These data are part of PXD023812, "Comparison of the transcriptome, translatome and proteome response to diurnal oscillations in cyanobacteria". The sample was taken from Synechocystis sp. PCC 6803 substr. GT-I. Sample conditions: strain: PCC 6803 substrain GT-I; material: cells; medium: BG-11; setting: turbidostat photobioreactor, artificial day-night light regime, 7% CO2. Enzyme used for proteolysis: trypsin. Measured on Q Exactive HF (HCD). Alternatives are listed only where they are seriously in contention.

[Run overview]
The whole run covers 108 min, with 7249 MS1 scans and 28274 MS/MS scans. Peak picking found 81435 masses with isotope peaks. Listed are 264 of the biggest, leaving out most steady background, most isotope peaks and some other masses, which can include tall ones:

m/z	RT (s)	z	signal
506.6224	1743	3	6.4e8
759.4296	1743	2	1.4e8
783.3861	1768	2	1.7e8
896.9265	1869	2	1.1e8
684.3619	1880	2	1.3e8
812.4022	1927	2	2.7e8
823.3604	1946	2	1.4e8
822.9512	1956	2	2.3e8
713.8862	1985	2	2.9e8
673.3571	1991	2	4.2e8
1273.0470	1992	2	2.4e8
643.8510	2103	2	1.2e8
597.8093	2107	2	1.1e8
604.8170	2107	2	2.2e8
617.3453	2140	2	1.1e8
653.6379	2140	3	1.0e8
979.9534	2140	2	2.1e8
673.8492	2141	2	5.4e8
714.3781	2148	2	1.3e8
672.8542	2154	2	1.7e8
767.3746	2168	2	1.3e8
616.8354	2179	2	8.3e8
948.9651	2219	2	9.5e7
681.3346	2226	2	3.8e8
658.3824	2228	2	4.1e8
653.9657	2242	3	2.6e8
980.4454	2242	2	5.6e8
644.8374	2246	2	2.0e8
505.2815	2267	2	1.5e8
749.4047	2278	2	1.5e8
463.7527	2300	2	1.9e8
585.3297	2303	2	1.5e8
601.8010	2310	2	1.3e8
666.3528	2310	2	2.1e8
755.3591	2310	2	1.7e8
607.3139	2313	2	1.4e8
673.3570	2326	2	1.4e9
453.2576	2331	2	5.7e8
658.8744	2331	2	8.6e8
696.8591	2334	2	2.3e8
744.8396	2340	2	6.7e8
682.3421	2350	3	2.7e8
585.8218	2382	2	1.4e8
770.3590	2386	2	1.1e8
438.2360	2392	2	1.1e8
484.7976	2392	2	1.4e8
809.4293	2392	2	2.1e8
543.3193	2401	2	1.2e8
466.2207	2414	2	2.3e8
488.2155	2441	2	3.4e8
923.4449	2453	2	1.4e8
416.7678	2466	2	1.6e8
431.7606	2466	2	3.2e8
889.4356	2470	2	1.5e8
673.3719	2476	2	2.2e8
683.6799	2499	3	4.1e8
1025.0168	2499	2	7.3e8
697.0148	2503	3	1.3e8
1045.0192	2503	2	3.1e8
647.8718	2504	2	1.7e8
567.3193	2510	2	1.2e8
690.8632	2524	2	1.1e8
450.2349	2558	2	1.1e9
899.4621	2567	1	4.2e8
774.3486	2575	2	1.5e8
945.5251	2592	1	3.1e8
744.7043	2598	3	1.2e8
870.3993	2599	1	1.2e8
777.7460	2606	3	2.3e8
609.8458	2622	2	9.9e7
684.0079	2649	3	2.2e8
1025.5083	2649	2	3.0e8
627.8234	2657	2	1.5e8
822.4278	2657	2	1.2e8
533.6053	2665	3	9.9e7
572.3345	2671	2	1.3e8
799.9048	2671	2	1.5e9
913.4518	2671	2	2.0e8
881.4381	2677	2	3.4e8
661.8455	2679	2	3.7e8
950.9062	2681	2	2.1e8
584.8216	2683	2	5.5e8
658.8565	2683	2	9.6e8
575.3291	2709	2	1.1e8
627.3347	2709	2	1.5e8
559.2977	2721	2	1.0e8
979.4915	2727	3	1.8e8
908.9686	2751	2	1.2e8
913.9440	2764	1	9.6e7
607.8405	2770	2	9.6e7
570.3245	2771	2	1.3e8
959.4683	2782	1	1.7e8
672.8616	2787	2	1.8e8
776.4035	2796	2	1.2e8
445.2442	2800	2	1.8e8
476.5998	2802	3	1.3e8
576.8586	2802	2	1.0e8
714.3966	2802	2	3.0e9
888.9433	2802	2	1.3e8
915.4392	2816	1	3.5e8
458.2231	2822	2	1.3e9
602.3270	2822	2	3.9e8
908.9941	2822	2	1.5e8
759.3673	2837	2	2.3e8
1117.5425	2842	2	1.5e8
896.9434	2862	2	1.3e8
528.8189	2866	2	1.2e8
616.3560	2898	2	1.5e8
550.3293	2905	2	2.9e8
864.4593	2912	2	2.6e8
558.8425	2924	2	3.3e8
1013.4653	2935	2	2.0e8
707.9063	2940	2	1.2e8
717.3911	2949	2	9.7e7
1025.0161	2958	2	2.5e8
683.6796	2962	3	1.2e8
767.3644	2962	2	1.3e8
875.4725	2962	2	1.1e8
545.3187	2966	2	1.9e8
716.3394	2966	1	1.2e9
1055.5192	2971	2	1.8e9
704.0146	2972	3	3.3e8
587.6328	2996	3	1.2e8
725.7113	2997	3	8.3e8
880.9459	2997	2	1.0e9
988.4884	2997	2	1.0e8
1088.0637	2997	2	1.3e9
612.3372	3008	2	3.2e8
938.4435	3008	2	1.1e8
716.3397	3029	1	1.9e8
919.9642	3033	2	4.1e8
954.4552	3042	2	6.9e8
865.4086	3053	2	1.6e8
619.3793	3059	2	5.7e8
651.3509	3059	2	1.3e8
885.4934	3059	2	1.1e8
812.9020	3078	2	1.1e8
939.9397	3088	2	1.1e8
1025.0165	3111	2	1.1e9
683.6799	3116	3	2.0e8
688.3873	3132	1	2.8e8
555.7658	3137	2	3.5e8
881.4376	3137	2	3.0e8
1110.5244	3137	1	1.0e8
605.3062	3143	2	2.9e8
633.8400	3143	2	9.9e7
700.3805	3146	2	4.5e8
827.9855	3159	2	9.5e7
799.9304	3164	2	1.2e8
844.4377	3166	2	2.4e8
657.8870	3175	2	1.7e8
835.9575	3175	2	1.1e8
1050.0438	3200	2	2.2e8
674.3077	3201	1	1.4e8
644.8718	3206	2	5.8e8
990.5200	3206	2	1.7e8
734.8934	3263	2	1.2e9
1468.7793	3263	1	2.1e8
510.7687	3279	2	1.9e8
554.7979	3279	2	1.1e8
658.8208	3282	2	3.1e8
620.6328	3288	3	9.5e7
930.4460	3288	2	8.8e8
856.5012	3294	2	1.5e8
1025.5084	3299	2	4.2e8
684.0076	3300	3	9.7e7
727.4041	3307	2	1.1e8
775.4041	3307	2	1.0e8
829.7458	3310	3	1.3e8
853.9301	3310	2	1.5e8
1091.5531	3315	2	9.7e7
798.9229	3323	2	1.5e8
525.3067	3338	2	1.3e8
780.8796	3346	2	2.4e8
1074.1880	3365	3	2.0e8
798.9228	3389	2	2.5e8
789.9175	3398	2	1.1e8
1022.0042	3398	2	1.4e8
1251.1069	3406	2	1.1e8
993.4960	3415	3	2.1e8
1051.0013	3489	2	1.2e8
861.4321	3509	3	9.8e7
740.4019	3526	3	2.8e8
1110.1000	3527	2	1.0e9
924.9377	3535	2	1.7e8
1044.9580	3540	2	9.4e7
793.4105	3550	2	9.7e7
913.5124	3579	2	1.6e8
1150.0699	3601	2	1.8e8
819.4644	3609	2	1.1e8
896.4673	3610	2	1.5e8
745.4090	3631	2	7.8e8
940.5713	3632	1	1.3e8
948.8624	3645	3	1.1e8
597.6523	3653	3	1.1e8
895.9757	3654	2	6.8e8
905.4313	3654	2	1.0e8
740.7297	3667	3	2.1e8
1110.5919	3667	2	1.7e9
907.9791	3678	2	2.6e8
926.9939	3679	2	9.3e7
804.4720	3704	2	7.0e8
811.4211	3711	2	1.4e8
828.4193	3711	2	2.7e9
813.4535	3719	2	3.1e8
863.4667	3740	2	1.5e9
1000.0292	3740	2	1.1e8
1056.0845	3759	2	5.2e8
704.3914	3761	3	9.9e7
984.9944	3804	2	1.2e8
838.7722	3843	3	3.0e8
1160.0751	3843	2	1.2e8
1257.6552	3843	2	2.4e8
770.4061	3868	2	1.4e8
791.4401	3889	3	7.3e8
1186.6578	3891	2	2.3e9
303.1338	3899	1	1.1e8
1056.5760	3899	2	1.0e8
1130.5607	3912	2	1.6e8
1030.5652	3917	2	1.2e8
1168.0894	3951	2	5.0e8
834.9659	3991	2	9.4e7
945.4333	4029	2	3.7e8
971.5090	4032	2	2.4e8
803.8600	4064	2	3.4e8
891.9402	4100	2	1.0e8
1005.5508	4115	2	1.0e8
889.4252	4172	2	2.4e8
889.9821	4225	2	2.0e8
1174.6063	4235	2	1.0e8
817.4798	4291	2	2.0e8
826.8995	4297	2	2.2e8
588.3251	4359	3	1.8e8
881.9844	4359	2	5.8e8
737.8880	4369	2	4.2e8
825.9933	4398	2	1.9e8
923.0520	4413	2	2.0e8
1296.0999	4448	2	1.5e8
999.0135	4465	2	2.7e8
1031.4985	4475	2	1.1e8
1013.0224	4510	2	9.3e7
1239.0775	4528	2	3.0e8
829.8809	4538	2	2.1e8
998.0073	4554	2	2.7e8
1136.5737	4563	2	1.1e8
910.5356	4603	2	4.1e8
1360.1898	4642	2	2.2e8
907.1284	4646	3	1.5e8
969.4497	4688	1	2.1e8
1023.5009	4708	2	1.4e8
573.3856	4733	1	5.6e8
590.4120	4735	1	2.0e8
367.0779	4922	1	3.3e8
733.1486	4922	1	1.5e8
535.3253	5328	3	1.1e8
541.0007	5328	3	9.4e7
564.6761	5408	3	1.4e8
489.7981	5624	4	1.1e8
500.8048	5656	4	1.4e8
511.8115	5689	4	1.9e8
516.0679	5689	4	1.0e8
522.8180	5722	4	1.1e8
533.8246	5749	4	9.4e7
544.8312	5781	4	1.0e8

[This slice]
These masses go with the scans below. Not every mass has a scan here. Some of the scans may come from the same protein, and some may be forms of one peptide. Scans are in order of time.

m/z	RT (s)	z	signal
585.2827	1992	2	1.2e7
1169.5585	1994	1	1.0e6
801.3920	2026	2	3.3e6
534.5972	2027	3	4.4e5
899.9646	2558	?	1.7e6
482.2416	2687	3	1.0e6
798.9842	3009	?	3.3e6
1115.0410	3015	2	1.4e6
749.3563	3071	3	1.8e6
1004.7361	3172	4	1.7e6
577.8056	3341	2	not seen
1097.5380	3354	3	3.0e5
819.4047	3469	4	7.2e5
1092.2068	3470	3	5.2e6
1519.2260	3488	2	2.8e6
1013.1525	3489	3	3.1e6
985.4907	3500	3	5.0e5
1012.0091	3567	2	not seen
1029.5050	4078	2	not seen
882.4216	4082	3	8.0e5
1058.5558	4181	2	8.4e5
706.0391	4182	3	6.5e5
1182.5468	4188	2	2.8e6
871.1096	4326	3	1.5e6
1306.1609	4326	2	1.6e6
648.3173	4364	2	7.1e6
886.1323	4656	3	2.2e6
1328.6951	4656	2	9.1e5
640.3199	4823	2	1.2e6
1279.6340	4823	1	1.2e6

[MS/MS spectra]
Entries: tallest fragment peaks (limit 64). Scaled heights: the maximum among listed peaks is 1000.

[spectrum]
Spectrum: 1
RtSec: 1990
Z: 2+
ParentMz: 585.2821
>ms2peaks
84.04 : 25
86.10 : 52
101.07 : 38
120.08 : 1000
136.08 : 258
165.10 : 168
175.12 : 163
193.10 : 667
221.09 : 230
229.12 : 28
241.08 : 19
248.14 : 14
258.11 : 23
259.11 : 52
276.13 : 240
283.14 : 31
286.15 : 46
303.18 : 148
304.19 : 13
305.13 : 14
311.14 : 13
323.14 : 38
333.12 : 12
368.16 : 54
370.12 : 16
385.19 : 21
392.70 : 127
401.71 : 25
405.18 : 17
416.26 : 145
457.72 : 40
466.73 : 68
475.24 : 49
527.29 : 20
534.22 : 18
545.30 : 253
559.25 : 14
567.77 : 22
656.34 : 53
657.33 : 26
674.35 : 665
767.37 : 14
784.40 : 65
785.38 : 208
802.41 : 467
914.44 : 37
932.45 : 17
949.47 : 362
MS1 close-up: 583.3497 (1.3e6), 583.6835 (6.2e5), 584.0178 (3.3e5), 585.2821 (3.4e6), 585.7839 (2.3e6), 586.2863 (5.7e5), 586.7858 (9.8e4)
Ions assigned: immonium E-H2O at 84.04 | immonium L/I at 86.10 | immonium Q at 101.07 | immonium F at 120.08 | immonium Y at 136.08 | y1 at 175.12 | a2 at 193.10 | b2 at 221.09 | int FQ-CO at 248.14 | int QE at 258.11 | int FQ at 276.13 | int YF-CO at 283.14 | y2-NH3 at 286.15 | y2 at 303.18 | int YF at 311.14 | b3 at 368.16 | y6-H2O²⁺ at 392.70 | y6²⁺ at 401.71 | int FQE at 405.18 | y3 at 416.26 | y7-NH3²⁺ at 466.73 | y7²⁺ at 475.24 | y4-H2O at 527.29 | int FQEE at 534.22 | y4 at 545.30 | y5-H2O at 656.34 | y5 at 674.35 | y6-H2O at 784.40 | y6-NH3 at 785.38 | y6 at 802.41 | y7-NH3 at 932.45 | y7 at 949.47
Proposed sequence: GYFQEEIQR [0.99]

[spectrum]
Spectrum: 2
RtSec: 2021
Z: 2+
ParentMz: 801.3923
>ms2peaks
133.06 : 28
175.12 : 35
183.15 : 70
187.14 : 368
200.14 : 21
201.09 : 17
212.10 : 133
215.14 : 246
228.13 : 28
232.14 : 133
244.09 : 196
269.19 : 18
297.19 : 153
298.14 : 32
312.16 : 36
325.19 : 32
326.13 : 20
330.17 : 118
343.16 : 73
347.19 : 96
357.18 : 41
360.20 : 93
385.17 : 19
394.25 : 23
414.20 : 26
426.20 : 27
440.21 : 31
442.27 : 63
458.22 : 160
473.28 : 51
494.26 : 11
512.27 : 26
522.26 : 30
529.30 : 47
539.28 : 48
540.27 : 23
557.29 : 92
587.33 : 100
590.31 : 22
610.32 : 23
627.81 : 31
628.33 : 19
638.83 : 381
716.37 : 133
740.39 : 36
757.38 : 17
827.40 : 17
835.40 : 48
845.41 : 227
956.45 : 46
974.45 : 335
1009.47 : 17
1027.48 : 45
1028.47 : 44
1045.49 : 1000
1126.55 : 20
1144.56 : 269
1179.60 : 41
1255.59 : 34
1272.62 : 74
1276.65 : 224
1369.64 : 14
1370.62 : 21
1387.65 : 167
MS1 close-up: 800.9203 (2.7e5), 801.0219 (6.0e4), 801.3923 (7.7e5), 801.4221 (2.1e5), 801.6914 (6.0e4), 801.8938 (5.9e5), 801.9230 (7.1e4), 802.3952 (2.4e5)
Ions assigned: y1 at 175.12 | a2 at 187.14 | int QV-CO at 200.14 | int AE at 201.09 | b2 at 215.14 | int QV at 228.13 | y2 at 232.14 | int DQ at 244.09 | b3-H2O at 312.16 | b3 at 330.17 | int DQV at 343.16 | int LDQ at 357.18 | y3 at 360.20 | int DQVA at 414.20 | b4-H2O at 440.21 | b4 at 458.22 | y4 at 473.28 | a5 at 529.30 | b5-H2O at 539.28 | b5-NH3 at 540.27 | b5 at 557.29 | y5 at 587.33 | b6-H2O at 610.32 | y11-H2O²⁺ at 627.81 | b6 at 628.33 | y6 at 716.37 | b7 at 757.38 | y7-H2O at 827.40 | y7 at 845.41 | y8-H2O at 956.45 | y8 at 974.45 | y9-H2O at 1027.48 | y9-NH3 at 1028.47 | y9 at 1045.49 | y10-H2O at 1126.55 | y10 at 1144.56 | y11-NH3 at 1255.59 | y11 at 1272.62 | y12-H2O at 1369.64 | y12 at 1387.65
Proposed sequence: TLDQVAEEENLQGR [0.99]
Probably co-isolated: GGPIPPEVNPSNPPTK [z=2] - b3 at 212.10 | b4 at 325.19 | y4 at 442.27 | y7 at 740.39 | y11 at 1179.60 | y12 at 1276.65

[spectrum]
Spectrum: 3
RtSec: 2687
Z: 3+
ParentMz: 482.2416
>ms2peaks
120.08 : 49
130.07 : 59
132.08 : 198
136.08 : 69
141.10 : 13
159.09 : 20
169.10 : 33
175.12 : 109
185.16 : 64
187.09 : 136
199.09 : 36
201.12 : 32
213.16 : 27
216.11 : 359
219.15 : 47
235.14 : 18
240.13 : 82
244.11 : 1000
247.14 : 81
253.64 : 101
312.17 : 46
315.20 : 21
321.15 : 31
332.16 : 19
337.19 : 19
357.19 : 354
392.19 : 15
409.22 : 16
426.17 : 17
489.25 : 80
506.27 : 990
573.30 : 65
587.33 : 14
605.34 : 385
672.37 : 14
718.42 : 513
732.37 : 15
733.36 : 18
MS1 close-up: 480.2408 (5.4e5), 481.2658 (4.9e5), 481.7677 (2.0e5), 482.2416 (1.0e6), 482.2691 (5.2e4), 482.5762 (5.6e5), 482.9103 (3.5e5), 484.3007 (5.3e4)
Ions assigned: immonium F at 120.08 | immonium Y at 136.08 | y2-NH3 at 201.12 | y3 at 315.20 | y8-H2O²⁺ at 409.22 | y6 at 573.30 | y7 at 672.37
Proposed sequence: LAFYDYVGNSPAK [0.90]

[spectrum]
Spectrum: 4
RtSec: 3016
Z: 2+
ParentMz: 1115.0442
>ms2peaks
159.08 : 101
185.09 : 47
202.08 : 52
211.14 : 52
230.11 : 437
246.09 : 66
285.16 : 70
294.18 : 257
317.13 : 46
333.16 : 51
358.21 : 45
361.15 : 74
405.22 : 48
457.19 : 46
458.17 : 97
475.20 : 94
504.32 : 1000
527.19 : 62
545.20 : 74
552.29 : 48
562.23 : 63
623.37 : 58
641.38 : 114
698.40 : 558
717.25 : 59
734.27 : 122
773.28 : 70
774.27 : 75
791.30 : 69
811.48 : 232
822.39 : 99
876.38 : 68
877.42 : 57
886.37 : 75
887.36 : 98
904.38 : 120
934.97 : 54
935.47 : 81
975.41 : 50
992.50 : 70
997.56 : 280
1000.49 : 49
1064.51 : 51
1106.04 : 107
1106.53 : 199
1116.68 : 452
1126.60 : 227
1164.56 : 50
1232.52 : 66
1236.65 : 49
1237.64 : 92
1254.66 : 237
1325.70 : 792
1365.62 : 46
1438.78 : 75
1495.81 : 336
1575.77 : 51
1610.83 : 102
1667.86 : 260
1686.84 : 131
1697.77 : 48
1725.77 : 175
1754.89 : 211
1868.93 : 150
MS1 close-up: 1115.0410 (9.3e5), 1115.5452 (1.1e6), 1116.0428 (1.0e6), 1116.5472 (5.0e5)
Ions assigned: b2 at 159.08 | int NS at 202.08 | int PI at 211.14 | b3 at 230.11 | int MN at 246.09 | y2 at 294.18 | int AMN at 317.13 | a4 at 333.16 | int PIF at 358.21 | b4 at 361.15 | int IGHP at 405.22 | b5-H2O at 457.19 | b5-NH3 at 458.17 | b5 at 475.20 | y4 at 504.32 | b6-NH3 at 545.20 | b6 at 562.23 | y5 at 641.38 | y6 at 698.40 | b8-NH3 at 717.25 | b8 at 734.27 | b9-H2O at 773.28 | b9-NH3 at 774.27 | b9 at 791.30 | y7 at 811.48 | a10 at 876.38 | b10-H2O at 886.37 | b10-NH3 at 887.36 | b10 at 904.38 | y17²⁺ at 934.97 | y17²⁺ 13C at 935.47 | y8 at 997.56 | y18²⁺ at 1000.49 | y20²⁺ at 1064.51 | p-H2O²⁺ at 1106.04 | p-NH3²⁺ at 1106.53 | y9 at 1126.60 | b13 at 1232.52 | y10-H2O at 1236.65 | y10-NH3 at 1237.64 | y10 at 1254.66 | y11 at 1325.70 | y12 at 1438.78 | y13 at 1495.81 | y14 at 1610.83 | y15 at 1667.86 | a17 at 1697.77 | b17 at 1725.77 | y16 at 1754.89 | y17 at 1868.93
Proposed sequence: TGAMNSGDGIAQEWIGHPIFK [0.99]

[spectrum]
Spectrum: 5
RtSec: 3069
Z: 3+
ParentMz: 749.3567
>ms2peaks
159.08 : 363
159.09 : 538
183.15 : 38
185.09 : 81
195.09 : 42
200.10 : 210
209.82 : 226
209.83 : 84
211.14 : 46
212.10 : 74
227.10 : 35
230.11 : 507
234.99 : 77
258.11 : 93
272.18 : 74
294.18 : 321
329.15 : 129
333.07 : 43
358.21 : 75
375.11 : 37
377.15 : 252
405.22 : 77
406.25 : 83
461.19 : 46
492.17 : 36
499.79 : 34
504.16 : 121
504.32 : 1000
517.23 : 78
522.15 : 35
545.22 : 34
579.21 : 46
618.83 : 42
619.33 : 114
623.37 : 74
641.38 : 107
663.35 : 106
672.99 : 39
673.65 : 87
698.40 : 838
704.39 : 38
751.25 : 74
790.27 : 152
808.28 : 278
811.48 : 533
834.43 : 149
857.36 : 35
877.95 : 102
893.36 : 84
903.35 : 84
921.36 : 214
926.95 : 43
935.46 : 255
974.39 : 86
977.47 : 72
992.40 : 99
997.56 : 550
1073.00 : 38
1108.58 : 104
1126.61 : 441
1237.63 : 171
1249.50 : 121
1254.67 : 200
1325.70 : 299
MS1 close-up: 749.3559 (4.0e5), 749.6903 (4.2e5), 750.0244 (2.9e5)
Relative to scan 4, the neutral mass is about 16.97 Da heavier. Recurring here: scan 4's y4, y5, y6, y7, y8, y9, y10 and y11. Shifted by that mass: that scan's b5 to 492.17, b6 to 579.21, b8 to 751.25, b9 to 808.28, b10 to 921.36.
Ions assigned: b2 at 159.08 | immonium W at 159.09 | int PI-CO at 183.15 | int GH at 195.09 | int AQ at 200.10 | int PI at 211.14 | b3-H2O at 212.10 | b3 at 230.11 | int QE at 258.11 | y2 at 294.18 | int AQE at 329.15 | int PIF at 358.21 | int N[Deamidated]SGD at 375.11 | b4 at 377.15 | int IGHP at 405.22 | y7²⁺ at 406.25 | b5 at 492.17 | y4 at 504.32 | b6 at 579.21 | y10-H2O²⁺ at 618.83 | y10-NH3²⁺ at 619.33 | y5 at 641.38 | y11²⁺ at 663.35 | y18³⁺ at 672.99 | y6 at 698.40 | b8 at 751.25 | b9-H2O at 790.27 | b9 at 808.28 | y7 at 811.48 | y15²⁺ at 834.43 | b10-CH4SO at 857.36 | y16²⁺ at 877.95 | a10 at 893.36 | b10-H2O at 903.35 | b10 at 921.36 | y17-NH3²⁺ at 926.95 | y17²⁺ at 935.46 | b11-H2O at 974.39 | b11 at 992.40 | y8 at 997.56 | y20²⁺ at 1073.00 | y9 at 1126.61 | y10-NH3 at 1237.63 | b13 at 1249.50 | y10 at 1254.67 | y11 at 1325.70
Proposed sequence: TGAM[Oxidation]N[Deamidated]SGDGIAQEWIGHPIFK [0.99]

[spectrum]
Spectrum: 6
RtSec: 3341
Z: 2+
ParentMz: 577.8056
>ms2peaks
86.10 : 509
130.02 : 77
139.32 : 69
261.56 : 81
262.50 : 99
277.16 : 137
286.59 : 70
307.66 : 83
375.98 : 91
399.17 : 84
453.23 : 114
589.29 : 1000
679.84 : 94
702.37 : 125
Ions assigned: immonium L/I at 86.10 | b4 at 453.23 | y5 at 589.29 | y6 at 702.37
Proposed sequence: [Gln->pyro-Glu]-QDLLIPETSR [0.60]

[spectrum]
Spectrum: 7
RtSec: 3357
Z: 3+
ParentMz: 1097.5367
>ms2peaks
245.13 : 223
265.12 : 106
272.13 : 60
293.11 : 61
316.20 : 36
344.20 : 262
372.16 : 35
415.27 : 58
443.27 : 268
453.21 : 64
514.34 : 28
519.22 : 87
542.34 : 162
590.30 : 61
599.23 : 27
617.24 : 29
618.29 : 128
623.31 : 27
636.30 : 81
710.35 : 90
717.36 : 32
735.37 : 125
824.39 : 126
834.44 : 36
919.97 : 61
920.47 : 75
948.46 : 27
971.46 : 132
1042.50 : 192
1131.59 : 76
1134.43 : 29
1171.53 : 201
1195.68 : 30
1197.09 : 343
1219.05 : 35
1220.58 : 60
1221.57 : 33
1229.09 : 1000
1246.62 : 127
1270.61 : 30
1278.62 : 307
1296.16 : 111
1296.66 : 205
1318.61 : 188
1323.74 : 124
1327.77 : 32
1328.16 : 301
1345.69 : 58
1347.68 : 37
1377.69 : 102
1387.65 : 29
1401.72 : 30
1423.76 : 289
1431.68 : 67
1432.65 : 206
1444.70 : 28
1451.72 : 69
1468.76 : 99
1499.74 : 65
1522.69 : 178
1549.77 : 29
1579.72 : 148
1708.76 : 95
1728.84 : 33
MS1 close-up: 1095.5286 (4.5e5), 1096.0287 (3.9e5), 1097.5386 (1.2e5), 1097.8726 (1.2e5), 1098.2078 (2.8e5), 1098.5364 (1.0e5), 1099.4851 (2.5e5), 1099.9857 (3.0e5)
Ions assigned: int PF at 245.13 | a2 at 265.12 | b2 at 293.11 | int PFV at 344.20 | b3-H2O at 372.16 | int PFVV at 443.27 | b4-H2O at 519.22 | int PFVVV at 542.34 | b5-H2O at 618.29 | b5 at 636.30 | b6-H2O at 717.36 | b6 at 735.37 | b7 at 834.44 | y16²⁺ at 919.97 | y16²⁺ 13C at 920.47 | y18-NH3²⁺ at 1042.50 | y11 at 1195.68 | y22-CH4SO²⁺ at 1197.09 | y22-NH3²⁺ at 1220.58 | y22²⁺ at 1229.09 | y23-CH4SO²⁺ at 1246.62 | y23²⁺ at 1278.62 | y24-CH4SO²⁺ at 1296.16 | y24-CH4SO²⁺ 13C at 1296.66 | y12 at 1323.74 | y24²⁺ at 1328.16 | y25-CH4SO²⁺ at 1345.69 | y25²⁺ at 1377.69 | y27²⁺ at 1499.74
Proposed sequence: EYPFVVVPTGTM[Oxidation]DERDDQPQLSQLSLPGR [0.90]
Probably co-isolated: AEASEEFNFEAFNSGLYDR [z=2] - b3 at 272.13 | y3 at 453.21 | b6 at 617.24 | y5 at 623.31 | y6 at 710.35 | y7 at 824.39 | y8 at 971.46 | y10 at 1171.53 | y11 at 1318.61 | y12 at 1432.65 | y13 at 1579.72 | y14 at 1708.76

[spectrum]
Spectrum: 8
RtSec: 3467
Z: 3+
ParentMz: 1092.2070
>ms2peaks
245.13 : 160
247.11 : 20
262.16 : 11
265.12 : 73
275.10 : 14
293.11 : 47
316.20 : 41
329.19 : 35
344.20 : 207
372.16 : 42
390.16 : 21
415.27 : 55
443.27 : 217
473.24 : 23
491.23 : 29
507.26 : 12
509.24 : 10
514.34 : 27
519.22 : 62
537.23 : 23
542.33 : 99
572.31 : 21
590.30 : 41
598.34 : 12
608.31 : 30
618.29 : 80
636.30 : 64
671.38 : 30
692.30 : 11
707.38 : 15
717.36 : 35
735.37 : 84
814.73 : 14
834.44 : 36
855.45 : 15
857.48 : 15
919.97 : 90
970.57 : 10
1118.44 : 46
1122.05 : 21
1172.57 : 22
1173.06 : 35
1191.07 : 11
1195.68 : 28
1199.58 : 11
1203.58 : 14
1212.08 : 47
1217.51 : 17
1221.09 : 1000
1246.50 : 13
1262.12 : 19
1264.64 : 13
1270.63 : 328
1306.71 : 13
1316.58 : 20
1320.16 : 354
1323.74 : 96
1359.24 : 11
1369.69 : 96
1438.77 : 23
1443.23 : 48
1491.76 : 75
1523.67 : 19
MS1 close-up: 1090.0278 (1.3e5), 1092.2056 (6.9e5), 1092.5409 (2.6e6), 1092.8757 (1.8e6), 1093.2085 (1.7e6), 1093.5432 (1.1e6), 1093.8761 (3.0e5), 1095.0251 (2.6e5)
Against scan 7, this peptide measures about 15.99 Da lighter. The peaks in common include that scan's b2, b5, b6, b7, y11, y12 and y16²⁺. Shifted by that mass, divided by the ion's charge: that scan's y22²⁺ to 1221.09, y23²⁺ to 1270.63, y24²⁺ to 1320.16, y25²⁺ to 1369.69, y27²⁺ to 1491.76.
Ions assigned: int PF at 245.13 | a2 at 265.12 | b2-H2O at 275.10 | b2 at 293.11 | y3 at 329.19 | int PFV at 344.20 | b3-H2O at 372.16 | b3 at 390.16 | int PFVV at 443.27 | int YPFV at 507.26 | a4 at 509.24 | b4-H2O at 519.22 | b4 at 537.23 | int PFVVV at 542.33 | y11²⁺ at 598.34 | a5 at 608.31 | b5-H2O at 618.29 | b5 at 636.30 | a6 at 707.38 | b6-H2O at 717.36 | b6 at 735.37 | b7 at 834.44 | y15²⁺ at 855.45 | y8 at 857.48 | y16²⁺ at 919.97 | y9 at 970.57 | y20²⁺ at 1122.05 | y21²⁺ at 1172.57 | y21²⁺ 13C at 1173.06 | y11 at 1195.68 | y22-H2O²⁺ at 1212.08 | y22²⁺ at 1221.09 | y23-NH3²⁺ at 1262.12 | y23²⁺ at 1270.63 | y12-NH3 at 1306.71 | y24²⁺ at 1320.16 | y12 at 1323.74 | y25²⁺ at 1369.69 | y13 at 1438.77 | y26²⁺ at 1443.23 | y27²⁺ at 1491.76
Proposed sequence: EYPFVVVPTGTMDERDDQPQLSQLSLPGR [0.99]

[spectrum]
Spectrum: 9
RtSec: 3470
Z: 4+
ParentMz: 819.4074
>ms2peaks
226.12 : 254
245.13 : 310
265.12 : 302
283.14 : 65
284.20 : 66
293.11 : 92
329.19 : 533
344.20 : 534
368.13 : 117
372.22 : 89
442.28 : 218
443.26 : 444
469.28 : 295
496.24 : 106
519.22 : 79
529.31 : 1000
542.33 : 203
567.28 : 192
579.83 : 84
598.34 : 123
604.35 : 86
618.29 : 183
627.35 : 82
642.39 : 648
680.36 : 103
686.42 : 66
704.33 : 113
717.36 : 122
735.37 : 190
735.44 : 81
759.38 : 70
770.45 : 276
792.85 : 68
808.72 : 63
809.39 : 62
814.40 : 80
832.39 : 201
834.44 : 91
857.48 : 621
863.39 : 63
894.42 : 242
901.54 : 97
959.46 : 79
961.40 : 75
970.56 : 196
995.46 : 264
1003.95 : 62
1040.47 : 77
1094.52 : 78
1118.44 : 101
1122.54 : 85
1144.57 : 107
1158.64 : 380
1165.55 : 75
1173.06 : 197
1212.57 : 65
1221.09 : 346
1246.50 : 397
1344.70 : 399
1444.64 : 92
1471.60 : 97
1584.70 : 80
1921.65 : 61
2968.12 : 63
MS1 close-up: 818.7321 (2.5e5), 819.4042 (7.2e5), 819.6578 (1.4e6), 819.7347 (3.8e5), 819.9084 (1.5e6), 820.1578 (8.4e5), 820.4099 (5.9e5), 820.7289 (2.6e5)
Same neutral mass as scan 8, in a different charge state and at about the same time. The peaks in common include that scan's b2, b6, b7, y3, y8, y9, y11²⁺ and y22²⁺.
Ions assigned: int QP at 226.12 | int PF at 245.13 | a2 at 265.12 | b2 at 293.11 | y3 at 329.19 | int PFV at 344.20 | y4 at 442.28 | int PFVV at 443.26 | b4-H2O at 519.22 | y5 at 529.31 | int PFVVV at 542.33 | y11²⁺ at 598.34 | b5-H2O at 618.29 | y6 at 642.39 | b6-H2O at 717.36 | b6 at 735.37 | y7 at 770.45 | y22³⁺ at 814.40 | b7 at 834.44 | y8 at 857.48 | y9 at 970.56 | b18²⁺ at 1040.47 | y22-NH3²⁺ at 1212.57 | y22²⁺ at 1221.09
Proposed sequence: EYPFVVVPTGTMDERDDQPQLSQLSLPGR [0.90]

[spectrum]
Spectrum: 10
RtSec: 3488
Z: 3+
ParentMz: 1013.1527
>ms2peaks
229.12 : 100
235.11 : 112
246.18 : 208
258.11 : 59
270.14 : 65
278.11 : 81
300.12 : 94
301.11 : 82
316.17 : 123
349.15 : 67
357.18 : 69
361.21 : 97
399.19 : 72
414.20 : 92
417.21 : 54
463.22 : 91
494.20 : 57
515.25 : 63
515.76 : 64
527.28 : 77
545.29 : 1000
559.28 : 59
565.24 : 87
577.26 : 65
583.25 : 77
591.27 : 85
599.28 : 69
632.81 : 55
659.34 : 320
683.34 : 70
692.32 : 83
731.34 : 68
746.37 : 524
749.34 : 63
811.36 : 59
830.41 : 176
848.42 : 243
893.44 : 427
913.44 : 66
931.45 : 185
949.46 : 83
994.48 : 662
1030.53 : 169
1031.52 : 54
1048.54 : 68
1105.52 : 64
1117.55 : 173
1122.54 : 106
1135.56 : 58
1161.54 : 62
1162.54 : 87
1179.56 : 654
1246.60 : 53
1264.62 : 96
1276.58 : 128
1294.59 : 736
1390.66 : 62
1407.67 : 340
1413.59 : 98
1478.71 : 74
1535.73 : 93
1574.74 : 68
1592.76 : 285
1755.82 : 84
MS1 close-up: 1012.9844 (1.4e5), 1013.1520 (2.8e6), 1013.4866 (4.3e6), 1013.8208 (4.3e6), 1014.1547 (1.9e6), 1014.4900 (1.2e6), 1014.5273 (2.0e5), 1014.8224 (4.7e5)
Ions assigned: int VE at 229.12 | b2 at 235.11 | y2 at 246.18 | int EQ at 258.11 | int YGG at 278.11 | int PSD at 300.12 | int DGQ at 301.11 | b3-H2O at 316.17 | int FSN at 349.15 | int VEQ at 357.18 | y3 at 361.21 | int PSDV at 399.19 | int LDGQ at 414.20 | b4 at 463.22 | y5-H2O at 527.28 | y5 at 545.29 | b5 at 591.27 | y6 at 659.34 | b6 at 692.32 | b7-H2O at 731.34 | y7 at 746.37 | b7 at 749.34 | b8-H2O at 830.41 | b8 at 848.42 | y8 at 893.44 | b9-H2O at 931.45 | b9 at 949.46 | y9 at 994.48 | b10-H2O at 1030.53 | y10-NH3 at 1105.52 | b11-H2O at 1117.55 | y10 at 1122.54 | b11 at 1135.56 | y11-H2O at 1161.54 | y11-NH3 at 1162.54 | y11 at 1179.56 | b12-H2O at 1264.62 | y12-H2O at 1276.58 | y12 at 1294.59 | y13-NH3 at 1390.66 | y13 at 1407.67 | y14 at 1478.71 | y15 at 1535.73 | y16-H2O at 1574.74 | y16 at 1592.76 | y17 at 1755.82
Proposed sequence: FSVEQTGVTVSFYGGALDGQTFSNPSDVK [0.99]

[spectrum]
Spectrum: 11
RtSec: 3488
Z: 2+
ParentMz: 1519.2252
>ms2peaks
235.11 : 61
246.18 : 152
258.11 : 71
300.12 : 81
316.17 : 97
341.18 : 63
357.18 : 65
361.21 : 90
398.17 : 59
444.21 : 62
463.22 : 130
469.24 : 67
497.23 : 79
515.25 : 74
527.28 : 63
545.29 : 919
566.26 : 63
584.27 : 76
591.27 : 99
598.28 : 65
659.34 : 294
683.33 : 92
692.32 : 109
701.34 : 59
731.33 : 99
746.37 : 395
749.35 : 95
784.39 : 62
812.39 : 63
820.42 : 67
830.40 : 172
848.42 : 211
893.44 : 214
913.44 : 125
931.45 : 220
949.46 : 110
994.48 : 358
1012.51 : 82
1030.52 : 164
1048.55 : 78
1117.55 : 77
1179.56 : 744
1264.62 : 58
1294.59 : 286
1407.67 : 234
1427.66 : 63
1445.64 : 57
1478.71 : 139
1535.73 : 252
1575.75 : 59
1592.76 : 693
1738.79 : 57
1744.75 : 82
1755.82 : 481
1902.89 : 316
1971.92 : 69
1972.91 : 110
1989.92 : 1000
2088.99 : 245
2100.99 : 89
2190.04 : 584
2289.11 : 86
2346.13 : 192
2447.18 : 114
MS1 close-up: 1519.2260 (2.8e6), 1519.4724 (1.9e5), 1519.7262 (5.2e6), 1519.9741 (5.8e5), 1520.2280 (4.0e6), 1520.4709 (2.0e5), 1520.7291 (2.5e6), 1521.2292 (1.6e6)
The same neutral mass as scan 10, in a different charge state and at about the same time. Shared peaks include that scan's y9, y11, y12, y13, y14, y15, y16 and y17.
Ions assigned: b2 at 235.11 | y2 at 246.18 | int EQ at 258.11 | int PSD at 300.12 | b3-H2O at 316.17 | int VEQ at 357.18 | y3 at 361.21 | int SVEQ at 444.21 | b4 at 463.22 | y5-H2O at 527.28 | y5 at 545.29 | b5 at 591.27 | y6 at 659.34 | b6 at 692.32 | b7-H2O at 731.33 | y7 at 746.37 | b7 at 749.35 | a8 at 820.42 | b8-H2O at 830.40 | b8 at 848.42 | y8 at 893.44 | b9-H2O at 931.45 | b9 at 949.46 | y9 at 994.48 | b10-H2O at 1030.52 | b11-H2O at 1117.55 | y11 at 1179.56 | b12-H2O at 1264.62 | y12 at 1294.59 | y13 at 1407.67 | y14 at 1478.71 | y15 at 1535.73 | y16 at 1592.76 | y17-NH3 at 1738.79 | y17 at 1755.82 | y18 at 1902.89 | y19-H2O at 1971.92 | y19-H2O 13C at 1972.91 | y19 at 1989.92 | y20 at 2088.99 | y21 at 2190.04 | y22 at 2289.11 | y23 at 2346.13 | y24 at 2447.18
Proposed sequence: FSVEQTGVTVSFYGGALDGQTFSNPSDVK [0.99]

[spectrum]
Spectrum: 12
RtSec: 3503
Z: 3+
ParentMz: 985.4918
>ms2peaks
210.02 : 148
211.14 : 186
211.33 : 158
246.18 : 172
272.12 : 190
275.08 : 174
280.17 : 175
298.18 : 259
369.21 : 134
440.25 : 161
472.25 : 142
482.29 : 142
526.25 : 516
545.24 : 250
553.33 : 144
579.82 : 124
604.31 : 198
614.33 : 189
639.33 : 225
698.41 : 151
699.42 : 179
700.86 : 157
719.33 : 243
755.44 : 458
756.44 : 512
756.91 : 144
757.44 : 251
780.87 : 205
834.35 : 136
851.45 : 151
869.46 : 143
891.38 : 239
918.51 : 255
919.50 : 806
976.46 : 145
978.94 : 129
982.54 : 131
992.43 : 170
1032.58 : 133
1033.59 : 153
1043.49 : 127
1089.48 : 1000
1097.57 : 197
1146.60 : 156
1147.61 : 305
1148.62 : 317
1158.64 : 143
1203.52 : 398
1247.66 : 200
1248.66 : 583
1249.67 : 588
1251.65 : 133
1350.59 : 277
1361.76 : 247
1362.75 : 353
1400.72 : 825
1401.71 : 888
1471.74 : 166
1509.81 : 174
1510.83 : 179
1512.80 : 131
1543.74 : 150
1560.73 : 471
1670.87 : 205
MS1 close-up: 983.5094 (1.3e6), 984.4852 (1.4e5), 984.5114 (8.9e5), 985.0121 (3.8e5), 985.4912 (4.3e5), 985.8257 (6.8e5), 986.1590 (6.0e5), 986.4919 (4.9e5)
Ions assigned: int PVT-H2O at 280.17 | int PVT at 298.18 | b4-H2O at 369.21 | int PIFN at 472.25 | y10²⁺ at 545.24 | y5 at 604.31 | y6 at 719.33 | y14²⁺ at 780.87 | y7 at 834.35 | b9-H2O at 851.45 | b9 at 869.46 | y8 at 891.38 | y9 at 992.43 | y10 at 1089.48 | b11 at 1097.57 | y11 at 1203.52 | y12 at 1350.59 | y14 at 1560.73
Proposed sequence: VVSTVNPTAPMPVTPIFNPTGN[Deamidated]DSVENR [0.90]

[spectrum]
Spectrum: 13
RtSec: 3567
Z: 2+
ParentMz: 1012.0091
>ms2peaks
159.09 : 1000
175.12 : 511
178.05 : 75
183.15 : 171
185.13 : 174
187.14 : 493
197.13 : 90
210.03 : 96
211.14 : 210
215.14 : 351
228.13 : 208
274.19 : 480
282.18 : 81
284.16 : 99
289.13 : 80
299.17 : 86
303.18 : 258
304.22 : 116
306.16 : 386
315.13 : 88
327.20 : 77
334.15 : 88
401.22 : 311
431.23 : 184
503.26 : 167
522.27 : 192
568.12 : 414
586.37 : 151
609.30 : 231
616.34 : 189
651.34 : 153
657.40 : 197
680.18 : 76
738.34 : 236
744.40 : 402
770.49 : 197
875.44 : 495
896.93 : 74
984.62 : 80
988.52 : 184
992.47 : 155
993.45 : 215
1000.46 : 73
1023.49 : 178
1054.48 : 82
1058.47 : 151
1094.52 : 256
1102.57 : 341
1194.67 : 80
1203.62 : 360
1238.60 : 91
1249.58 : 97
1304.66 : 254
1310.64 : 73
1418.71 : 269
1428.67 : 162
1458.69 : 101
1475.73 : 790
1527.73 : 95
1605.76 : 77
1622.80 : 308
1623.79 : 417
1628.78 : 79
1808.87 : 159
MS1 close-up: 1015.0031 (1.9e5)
Ions assigned: immonium W at 159.09 | y1 at 175.12 | a2 at 187.14 | b2-H2O at 197.13 | b2 at 215.14 | int NL at 228.13 | y2 at 274.19 | int WF-CO at 306.16 | int WF at 334.15 | b3 at 401.22 | y4 at 503.26 | y5 at 616.34 | y6 at 744.40 | y7 at 875.44 | y8 at 988.52 | y9 at 1102.57 | y10 at 1203.62 | y11 at 1304.66 | y12 at 1418.71 | y13-NH3 at 1458.69 | y13 at 1475.73 | y14-NH3 at 1605.76 | y14 at 1622.80 | y14 13C at 1623.79 | y15 at 1808.87
Proposed sequence: TIWFGNTTNLMQLNDVR [0.99]

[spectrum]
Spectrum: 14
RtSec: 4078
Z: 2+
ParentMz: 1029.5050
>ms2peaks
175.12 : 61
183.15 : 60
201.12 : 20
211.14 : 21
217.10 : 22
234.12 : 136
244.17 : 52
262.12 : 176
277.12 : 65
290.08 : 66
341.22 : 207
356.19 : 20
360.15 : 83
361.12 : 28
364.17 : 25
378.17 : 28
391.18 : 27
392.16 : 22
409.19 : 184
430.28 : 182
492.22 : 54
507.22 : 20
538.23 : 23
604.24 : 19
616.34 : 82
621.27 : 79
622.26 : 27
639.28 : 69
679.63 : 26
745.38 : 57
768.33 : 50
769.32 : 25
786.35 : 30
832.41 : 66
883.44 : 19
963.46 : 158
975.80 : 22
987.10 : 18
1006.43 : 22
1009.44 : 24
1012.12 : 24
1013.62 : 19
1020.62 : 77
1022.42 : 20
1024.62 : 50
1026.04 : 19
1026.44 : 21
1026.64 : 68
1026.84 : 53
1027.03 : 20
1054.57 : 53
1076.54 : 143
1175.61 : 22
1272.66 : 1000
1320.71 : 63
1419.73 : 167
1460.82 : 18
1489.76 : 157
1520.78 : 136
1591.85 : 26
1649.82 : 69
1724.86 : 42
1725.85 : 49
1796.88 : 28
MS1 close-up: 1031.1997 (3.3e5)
Ions assigned: y1 at 175.12 | a2 at 234.12 | b2 at 262.12 | int FE at 277.12 | int FET-H2O at 360.15 | int FET at 378.17 | b3-H2O at 391.18 | b3-NH3 at 392.16 | b3 at 409.19 | y4 at 430.28 | b4 at 538.23 | y6 at 616.34 | b5-H2O at 621.27 | b5 at 639.28 | b6-H2O at 768.33 | b6-NH3 at 769.32 | b6 at 786.35 | y8 at 832.41 | y9 at 963.46 | y10 at 1076.54 | y11 at 1175.61 | y12 at 1272.66 | y13 at 1419.73 | y14 at 1520.78 | y15 at 1649.82 | y16 at 1796.88
Proposed sequence: NFFETFPVIMTDADGVVR [0.99]

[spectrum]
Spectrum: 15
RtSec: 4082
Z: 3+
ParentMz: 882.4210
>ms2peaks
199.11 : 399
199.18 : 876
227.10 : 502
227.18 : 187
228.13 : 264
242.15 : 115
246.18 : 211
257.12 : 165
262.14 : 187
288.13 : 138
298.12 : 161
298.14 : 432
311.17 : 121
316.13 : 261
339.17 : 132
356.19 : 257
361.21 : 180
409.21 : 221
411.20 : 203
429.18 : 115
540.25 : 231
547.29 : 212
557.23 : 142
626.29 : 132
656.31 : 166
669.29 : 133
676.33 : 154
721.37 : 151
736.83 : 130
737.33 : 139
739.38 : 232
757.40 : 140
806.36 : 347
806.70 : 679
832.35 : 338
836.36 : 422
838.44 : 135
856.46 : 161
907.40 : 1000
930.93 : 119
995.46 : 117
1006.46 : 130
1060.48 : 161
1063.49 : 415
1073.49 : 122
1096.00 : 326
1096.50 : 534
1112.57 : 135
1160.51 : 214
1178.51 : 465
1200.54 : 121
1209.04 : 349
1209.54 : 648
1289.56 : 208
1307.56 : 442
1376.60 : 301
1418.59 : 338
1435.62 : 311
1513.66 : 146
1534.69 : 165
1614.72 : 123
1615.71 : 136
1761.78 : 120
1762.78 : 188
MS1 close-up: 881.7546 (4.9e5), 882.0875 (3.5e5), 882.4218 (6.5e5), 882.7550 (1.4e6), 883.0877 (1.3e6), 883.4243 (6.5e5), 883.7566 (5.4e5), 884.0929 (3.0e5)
Ions assigned: a2 at 199.18 | b2 at 227.18 | y2 at 262.14 | int PEA at 298.14 | y3 at 409.21 | int PEAM at 429.18 | y4 at 540.25 | int PEAMQV at 656.31 | y5 at 669.29 | y20³⁺ at 806.36 | y20³⁺ 13C at 806.70 | y6 at 832.35 | y15²⁺ at 930.93 | y17²⁺ at 1060.48 | y8 at 1073.49 | y18²⁺ at 1096.00 | y18²⁺ 13C at 1096.50 | b10-H2O at 1112.57 | y19²⁺ at 1160.51 | y20-NH3²⁺ at 1200.54 | y20²⁺ at 1209.04 | y20²⁺ 13C at 1209.54 | y11 at 1376.60 | y12 at 1513.66 | y13 at 1614.72 | y13 13C at 1615.71 | y14 at 1761.78 | y14 13C at 1762.78
Proposed sequence: LIPEAMQVFTHSTDQIYEMFDK with an M+2 precursor [0.99]

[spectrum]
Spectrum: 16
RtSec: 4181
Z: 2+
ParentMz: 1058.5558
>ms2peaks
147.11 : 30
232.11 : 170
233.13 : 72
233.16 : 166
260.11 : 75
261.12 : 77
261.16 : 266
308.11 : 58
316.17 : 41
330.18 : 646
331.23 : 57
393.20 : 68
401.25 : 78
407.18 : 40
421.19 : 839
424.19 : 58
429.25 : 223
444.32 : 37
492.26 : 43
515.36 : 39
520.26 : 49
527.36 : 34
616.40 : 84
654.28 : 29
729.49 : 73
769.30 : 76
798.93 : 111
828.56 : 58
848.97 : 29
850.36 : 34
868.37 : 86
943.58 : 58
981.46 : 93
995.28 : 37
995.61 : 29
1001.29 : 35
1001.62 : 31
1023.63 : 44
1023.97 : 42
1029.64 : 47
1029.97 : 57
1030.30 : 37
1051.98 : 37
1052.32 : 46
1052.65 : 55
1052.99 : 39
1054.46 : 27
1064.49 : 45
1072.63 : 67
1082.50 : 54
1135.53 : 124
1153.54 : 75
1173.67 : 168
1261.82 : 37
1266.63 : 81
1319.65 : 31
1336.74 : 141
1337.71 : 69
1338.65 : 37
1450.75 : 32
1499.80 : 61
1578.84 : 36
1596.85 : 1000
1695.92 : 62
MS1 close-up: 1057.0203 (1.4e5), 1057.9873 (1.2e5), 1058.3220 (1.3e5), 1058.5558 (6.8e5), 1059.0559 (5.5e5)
Ions assigned: y1 at 147.11 | int C[Carbamidomethyl]V-CO at 232.11 | int PY-CO at 233.13 | a2 at 233.16 | int C[Carbamidomethyl]V at 260.11 | int PY at 261.12 | b2 at 261.16 | int FC[Carbamidomethyl] at 308.11 | y3 at 331.23 | a3 at 393.20 | int FC[Carbamidomethyl]V at 407.18 | b3 at 421.19 | int PYY at 424.19 | y4 at 444.32 | a4 at 492.26 | y5 at 515.36 | b4 at 520.26 | y6 at 616.40 | int PYYTE at 654.28 | y7 at 729.49 | int PYYTED at 769.30 | y14²⁺ at 798.93 | y8 at 828.56 | y9 at 943.58 | y10 at 1072.63 | y11 at 1173.67 | y12 at 1336.74 | y13 at 1499.80 | y14-H2O at 1578.84 | y14 at 1596.85 | y15 at 1695.92
Proposed sequence: IFC[Carbamidomethyl]VPYYTEDVLTAIAIK [0.99]

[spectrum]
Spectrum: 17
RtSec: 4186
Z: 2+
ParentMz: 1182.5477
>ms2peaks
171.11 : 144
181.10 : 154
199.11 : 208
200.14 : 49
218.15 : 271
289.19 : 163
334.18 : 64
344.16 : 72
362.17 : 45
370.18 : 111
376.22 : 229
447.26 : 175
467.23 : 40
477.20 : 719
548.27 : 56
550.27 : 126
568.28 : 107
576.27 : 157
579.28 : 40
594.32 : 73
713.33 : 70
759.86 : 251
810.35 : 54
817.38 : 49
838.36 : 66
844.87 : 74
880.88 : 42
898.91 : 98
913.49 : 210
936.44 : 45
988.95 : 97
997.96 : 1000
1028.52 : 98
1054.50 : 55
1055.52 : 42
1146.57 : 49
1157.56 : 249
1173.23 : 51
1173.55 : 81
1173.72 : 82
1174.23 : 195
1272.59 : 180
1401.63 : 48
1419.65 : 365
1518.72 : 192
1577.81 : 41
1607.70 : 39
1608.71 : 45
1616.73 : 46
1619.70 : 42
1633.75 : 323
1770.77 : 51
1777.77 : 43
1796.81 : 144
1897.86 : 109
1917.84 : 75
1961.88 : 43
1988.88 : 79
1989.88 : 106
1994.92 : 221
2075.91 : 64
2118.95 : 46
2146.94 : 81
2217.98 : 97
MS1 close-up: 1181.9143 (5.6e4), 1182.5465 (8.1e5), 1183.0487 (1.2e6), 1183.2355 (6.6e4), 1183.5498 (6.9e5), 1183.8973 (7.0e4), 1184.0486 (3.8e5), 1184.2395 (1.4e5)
Ions assigned: int PT-CO at 171.11 | int PT-H2O at 181.10 | int PT at 199.11 | y2-H2O at 200.14 | y2 at 218.15 | y3 at 289.19 | int PTY-H2O at 344.16 | int PTY at 362.17 | b3 at 370.18 | y4 at 376.22 | y5 at 447.26 | b4 at 467.23 | int PTYD at 477.20 | b5-H2O at 550.27 | b5 at 568.28 | int PTYDV at 576.27 | y10²⁺ at 579.28 | y6 at 594.32 | b6-H2O at 713.33 | y13²⁺ at 759.86 | y14²⁺ at 817.38 | y15²⁺ at 898.91 | y8 at 913.49 | y17-H2O²⁺ at 988.95 | y17²⁺ at 997.96 | y9 at 1028.52 | y18²⁺ at 1054.50 | y10 at 1157.56 | p-H2O²⁺ at 1173.55 | y11 at 1272.59 | y12-H2O at 1401.63 | y12 at 1419.65 | y13 at 1518.72 | b13 at 1607.70 | b13 13C at 1608.71 | y14-NH3 at 1616.73 | y14 at 1633.75 | b14 at 1770.77 | y15 at 1796.81 | y16 at 1897.86 | b15 at 1917.84 | b16 at 1988.88 | b16 13C at 1989.88 | y17 at 1994.92 | b17 at 2075.91 | a18 at 2118.95 | b18 at 2146.94 | b19 at 2217.98
Proposed sequence: C[Pyro-carbamidomethyl]LLPTYDVFDEDRYFASAAK [0.75]

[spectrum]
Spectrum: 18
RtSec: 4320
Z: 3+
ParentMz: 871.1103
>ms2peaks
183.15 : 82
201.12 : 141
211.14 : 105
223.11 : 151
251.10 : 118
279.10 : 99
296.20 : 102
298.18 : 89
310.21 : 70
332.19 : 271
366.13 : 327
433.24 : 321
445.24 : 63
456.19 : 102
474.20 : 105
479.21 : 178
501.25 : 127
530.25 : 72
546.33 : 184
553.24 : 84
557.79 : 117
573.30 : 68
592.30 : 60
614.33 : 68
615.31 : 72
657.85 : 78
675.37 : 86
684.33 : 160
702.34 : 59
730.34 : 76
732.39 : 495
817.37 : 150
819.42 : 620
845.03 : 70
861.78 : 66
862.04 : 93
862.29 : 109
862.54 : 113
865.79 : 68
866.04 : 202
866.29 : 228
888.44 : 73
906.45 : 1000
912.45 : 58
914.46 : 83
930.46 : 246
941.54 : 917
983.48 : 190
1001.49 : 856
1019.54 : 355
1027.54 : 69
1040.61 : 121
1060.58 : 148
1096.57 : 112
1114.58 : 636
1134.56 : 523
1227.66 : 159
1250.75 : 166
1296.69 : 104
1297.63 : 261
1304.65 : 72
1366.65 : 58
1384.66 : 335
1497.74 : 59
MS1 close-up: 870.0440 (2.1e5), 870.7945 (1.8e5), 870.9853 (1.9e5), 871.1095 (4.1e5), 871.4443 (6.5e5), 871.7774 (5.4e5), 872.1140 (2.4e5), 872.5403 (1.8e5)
Ions assigned: int PL-CO at 183.15 | int LS at 201.12 | int PL at 211.14 | int SY-CO at 223.11 | int SY at 251.10 | int YD at 279.10 | b3 at 298.18 | y3 at 332.19 | int SYD at 366.13 | y4 at 433.24 | b4 at 445.24 | int LSYD at 479.21 | y5 at 546.33 | b5 at 573.30 | int PLFQE at 615.31 | y6 at 675.37 | b6-H2O at 684.33 | b6 at 702.34 | int PLFQED at 730.34 | y7 at 732.39 | b7 at 817.37 | y8 at 819.42 | y9-H2O at 888.44 | y9 at 906.45 | b8-H2O at 912.45 | b8 at 930.46 | b9-H2O at 983.48 | b9 at 1001.49 | y10 at 1019.54 | b10-H2O at 1096.57 | b10 at 1114.58 | y11 at 1134.56 | b11 at 1227.66 | b12-H2O at 1296.69 | y12 at 1297.63 | y13-H2O at 1366.65 | y13 at 1384.66 | y14 at 1497.74
Proposed sequence: SPLFQEDLALLSYDLSSGELTGQK [0.98]

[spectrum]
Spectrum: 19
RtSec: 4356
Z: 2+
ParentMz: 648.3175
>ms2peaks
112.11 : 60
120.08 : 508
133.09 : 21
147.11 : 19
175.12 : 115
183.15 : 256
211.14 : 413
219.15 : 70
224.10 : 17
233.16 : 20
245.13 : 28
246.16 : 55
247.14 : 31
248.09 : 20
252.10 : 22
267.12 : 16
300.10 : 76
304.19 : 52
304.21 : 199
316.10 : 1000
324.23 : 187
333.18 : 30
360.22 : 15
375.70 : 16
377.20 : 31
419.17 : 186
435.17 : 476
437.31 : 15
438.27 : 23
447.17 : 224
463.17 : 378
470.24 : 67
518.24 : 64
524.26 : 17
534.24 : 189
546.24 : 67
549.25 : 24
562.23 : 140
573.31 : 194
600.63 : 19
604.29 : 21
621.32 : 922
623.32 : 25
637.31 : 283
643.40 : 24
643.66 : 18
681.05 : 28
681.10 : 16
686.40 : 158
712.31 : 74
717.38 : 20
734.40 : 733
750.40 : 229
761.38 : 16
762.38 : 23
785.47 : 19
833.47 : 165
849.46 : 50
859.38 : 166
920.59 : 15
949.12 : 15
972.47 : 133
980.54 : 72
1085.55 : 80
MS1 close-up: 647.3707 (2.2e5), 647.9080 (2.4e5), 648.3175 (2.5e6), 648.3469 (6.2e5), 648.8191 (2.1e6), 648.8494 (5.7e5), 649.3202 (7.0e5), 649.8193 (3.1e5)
Ions assigned: immonium F at 120.08 | y1 at 175.12 | int LP-CO at 183.15 | int LP at 211.14 | int FV-CO at 219.15 | int PF at 245.13 | y2 at 246.16 | int FV at 247.14 | b3-CH4SO at 252.10 | b3 at 316.10 | y3 at 377.20 | a4 at 435.17 | b4 at 463.17 | y4 at 524.26 | a5 at 534.24 | b5 at 562.23 | y5-NH3 at 604.29 | y5 at 621.32 | y6-NH3 at 717.38 | y6 at 734.40 | y7 at 833.47 | y8 at 980.54
Proposed sequence: [Gln->pyro-Glu]-QGM[Oxidation]FVLPFMAR [0.99]

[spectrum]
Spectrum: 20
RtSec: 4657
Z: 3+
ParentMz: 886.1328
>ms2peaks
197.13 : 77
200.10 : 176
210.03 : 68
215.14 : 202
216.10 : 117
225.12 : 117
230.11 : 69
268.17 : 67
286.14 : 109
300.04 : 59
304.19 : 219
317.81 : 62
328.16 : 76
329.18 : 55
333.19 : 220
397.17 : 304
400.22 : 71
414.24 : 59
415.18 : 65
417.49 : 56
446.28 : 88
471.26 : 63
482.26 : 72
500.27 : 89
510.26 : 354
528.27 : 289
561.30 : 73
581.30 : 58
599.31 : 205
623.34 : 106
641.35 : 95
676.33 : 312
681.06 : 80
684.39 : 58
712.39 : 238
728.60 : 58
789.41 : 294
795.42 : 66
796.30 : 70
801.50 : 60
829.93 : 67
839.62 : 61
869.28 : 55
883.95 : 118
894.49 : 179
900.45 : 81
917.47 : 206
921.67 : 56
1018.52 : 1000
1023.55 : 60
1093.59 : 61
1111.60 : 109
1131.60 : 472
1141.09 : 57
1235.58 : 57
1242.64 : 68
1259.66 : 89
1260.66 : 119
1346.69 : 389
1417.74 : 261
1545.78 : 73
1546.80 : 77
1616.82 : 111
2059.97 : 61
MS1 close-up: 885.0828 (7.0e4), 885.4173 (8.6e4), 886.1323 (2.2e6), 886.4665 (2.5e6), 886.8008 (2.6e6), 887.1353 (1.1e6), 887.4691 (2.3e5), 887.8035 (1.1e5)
Ions assigned: int QA at 200.10 | a2 at 215.14 | int SQ at 216.10 | b2-H2O at 225.12 | int TQ at 230.11 | int LDG at 286.14 | int QAQ at 328.16 | int TVQ at 329.18 | y2 at 333.19 | b4-H2O at 397.17 | int ATVQ at 400.22 | b4 at 415.18 | y3 at 446.28 | int QITQ at 471.26 | a5 at 500.27 | b5-H2O at 510.26 | b5 at 528.27 | y4 at 561.30 | b6-H2O at 623.34 | b6 at 641.35 | y5 at 676.33 | a7 at 684.39 | b7 at 712.39 | y6 at 789.41 | b8-H2O at 795.42 | b9-H2O at 894.49 | y7-NH3 at 900.45 | y7 at 917.47 | y8 at 1018.52 | b10-NH3 at 1023.55 | b11-H2O at 1093.59 | b11 at 1111.60 | y9 at 1131.60 | y10-NH3 at 1242.64 | y10 at 1259.66 | y10 13C at 1260.66 | y11 at 1346.69 | y12 at 1417.74 | y13 at 1545.78 | y14 at 1616.82
Proposed sequence: ELDGLLATVQAQASQITQIDDLWK [0.99]

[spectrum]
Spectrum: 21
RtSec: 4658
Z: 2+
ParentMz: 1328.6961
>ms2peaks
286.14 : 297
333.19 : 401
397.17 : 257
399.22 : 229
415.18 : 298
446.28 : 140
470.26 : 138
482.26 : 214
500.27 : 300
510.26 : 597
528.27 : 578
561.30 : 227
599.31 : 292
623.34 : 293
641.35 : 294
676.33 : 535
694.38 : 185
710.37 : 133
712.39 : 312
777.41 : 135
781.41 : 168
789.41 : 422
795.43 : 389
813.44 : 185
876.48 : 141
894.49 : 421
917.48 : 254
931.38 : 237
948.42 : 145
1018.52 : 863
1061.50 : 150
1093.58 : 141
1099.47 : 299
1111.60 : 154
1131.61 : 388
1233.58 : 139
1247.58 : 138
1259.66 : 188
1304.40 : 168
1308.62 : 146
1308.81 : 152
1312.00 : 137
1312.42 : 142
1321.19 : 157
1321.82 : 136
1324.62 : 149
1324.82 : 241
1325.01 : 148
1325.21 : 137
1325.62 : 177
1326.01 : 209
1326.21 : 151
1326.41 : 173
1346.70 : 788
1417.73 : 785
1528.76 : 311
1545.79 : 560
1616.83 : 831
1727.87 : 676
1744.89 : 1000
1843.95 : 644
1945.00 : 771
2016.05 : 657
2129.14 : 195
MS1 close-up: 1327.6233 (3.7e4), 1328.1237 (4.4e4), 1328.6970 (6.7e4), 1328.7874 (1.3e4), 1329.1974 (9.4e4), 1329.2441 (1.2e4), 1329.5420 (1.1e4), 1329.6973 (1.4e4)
The same neutral mass as scan 20, in a different charge state and at about the same time. Shared peaks include that scan's y7, y8, y9, y10, y11, y12, y13 and y14.
Ions assigned: int LDG at 286.14 | y2 at 333.19 | b4-H2O at 397.17 | int LDGL at 399.22 | b4 at 415.18 | y3 at 446.28 | a5 at 500.27 | b5-H2O at 510.26 | b5 at 528.27 | y4 at 561.30 | b6-H2O at 623.34 | b6 at 641.35 | y5 at 676.33 | b7-H2O at 694.38 | b7 at 712.39 | y6 at 789.41 | b8-H2O at 795.43 | b8 at 813.44 | b9-H2O at 894.49 | y7 at 917.48 | y8 at 1018.52 | b11-H2O at 1093.58 | b11 at 1111.60 | y9 at 1131.61 | y10 at 1259.66 | y11 at 1346.70 | y12 at 1417.73 | y13-NH3 at 1528.76 | y13 at 1545.79 | y14 at 1616.83 | y15-NH3 at 1727.87 | y15 at 1744.89 | y16 at 1843.95 | y17 at 1945.00 | y18 at 2016.05 | y19 at 2129.14
Proposed sequence: ELDGLLATVQAQASQITQIDDLWK [0.99]

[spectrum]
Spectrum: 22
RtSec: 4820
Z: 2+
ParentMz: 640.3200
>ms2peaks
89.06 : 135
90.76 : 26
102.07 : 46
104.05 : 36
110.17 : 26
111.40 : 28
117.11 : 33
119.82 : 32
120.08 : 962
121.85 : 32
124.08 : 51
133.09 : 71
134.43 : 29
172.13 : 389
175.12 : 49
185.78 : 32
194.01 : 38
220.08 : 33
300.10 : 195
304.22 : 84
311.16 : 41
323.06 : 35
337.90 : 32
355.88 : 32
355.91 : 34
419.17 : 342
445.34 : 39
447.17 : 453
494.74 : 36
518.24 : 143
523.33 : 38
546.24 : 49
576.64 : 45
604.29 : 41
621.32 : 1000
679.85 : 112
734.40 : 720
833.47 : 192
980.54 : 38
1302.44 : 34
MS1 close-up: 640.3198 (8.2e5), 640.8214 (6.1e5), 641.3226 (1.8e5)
Against scan 19, this peptide measures about 15.99 Da lighter. Shared peaks include scan 19's y1, y5, y6, y7 and y8. Moved by the same mass: scan 19's b3 to 300.10, b4 to 447.17, b5 to 546.24.
Ions assigned: immonium M at 104.05 | immonium F at 120.08 | y1 at 175.12 | b3 at 300.10 | y5²⁺ at 311.16 | a4 at 419.17 | b4 at 447.17 | a5 at 518.24 | b5 at 546.24 | y5-NH3 at 604.29 | y5 at 621.32 | y6 at 734.40 | y7 at 833.47 | y8 at 980.54
Proposed sequence: [Gln->pyro-Glu]-QGMFVLPFMAR [0.99]

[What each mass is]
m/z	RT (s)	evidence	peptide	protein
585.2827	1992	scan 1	GYFQEEIQR	psbB
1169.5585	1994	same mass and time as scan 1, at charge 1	GYFQEEIQR	psbB
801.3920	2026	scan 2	TLDQVAEEENLQGR	Slr0907 protein (Q55374)
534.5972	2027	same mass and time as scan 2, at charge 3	TLDQVAEEENLQGR	Slr0907 protein (Q55374)
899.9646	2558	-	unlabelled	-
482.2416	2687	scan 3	LAFYDYVGNSPAK	psbB
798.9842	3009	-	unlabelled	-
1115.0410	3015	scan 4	TGAMNSGDGIAQEWIGHPIFK	psbB
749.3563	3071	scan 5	TGAM[Oxidation]N[Deamidated]SGDGIAQEWIGHPIFK	psbB
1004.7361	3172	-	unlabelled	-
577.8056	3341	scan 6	[Gln->pyro-Glu]-QDLLIPETSR (uncertain)	Slr0907 protein (Q55374), if the peptide is right
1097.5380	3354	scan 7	EYPFVVVPTGTM[Oxidation]DERDDQPQLSQLSLPGR	Slr0907 protein (Q55374)
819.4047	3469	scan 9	EYPFVVVPTGTMDERDDQPQLSQLSLPGR	Slr0907 protein (Q55374)
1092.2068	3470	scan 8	EYPFVVVPTGTMDERDDQPQLSQLSLPGR	Slr0907 protein (Q55374)
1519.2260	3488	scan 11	FSVEQTGVTVSFYGGALDGQTFSNPSDVK	psbB
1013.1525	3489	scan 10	FSVEQTGVTVSFYGGALDGQTFSNPSDVK	psbB
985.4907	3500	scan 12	VVSTVNPTAPMPVTPIFNPTGN[Deamidated]DSVENR	Ribonucleoside-diphosphate reductase subunit beta (P74732)
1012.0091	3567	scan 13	TIWFGNTTNLMQLNDVR	Ribonucleoside-diphosphate reductase subunit beta (P74732)
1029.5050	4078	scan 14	NFFETFPVIMTDADGVVR	psbB
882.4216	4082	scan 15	LIPEAMQVFTHSTDQIYEMFDK with an M+2 precursor	Ribonucleoside-diphosphate reductase subunit beta (P74732)
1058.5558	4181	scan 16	IFC[Carbamidomethyl]VPYYTEDVLTAIAIK	Slr0907 protein (Q55374)
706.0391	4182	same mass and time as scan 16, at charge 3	IFC[Carbamidomethyl]VPYYTEDVLTAIAIK	Slr0907 protein (Q55374)
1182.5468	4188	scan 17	C[Pyro-carbamidomethyl]LLPTYDVFDEDRYFASAAK (uncertain)	nadE, if the peptide is right
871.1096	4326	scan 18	SPLFQEDLALLSYDLSSGELTGQK	nadE
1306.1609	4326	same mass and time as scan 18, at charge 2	SPLFQEDLALLSYDLSSGELTGQK	nadE
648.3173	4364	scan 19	[Gln->pyro-Glu]-QGM[Oxidation]FVLPFMAR	psbB
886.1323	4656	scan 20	ELDGLLATVQAQASQITQIDDLWK	frp
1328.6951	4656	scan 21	ELDGLLATVQAQASQITQIDDLWK	frp
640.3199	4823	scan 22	[Gln->pyro-Glu]-QGMFVLPFMAR	psbB
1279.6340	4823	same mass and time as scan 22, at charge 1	[Gln->pyro-Glu]-QGMFVLPFMAR	psbB

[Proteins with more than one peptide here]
- Scans 1, 3, 4, 5, 10, 11, 14, 19 and 22: 6 peptides of Photosystem II CP47 reaction center protein (psbB, P05429). These scans cover residues 58-68, 278-286, 309-321, 327-347, 361-378 and 390-418 of its 507 residues.
- Scans 2, 7, 8, 9 and 16: 3 peptides of Slr0907 protein (slr0907, Q55374). These scans cover residues 479-496, 647-675 and 907-920 of its 1014 residues. Scan 6 may belong here too.
- Scans 12, 13 and 15: 3 peptides of Ribonucleoside-diphosphate reductase subunit beta (slr0591, P74732). These scans cover residues 2-46 and 239-260 of its 355 residues.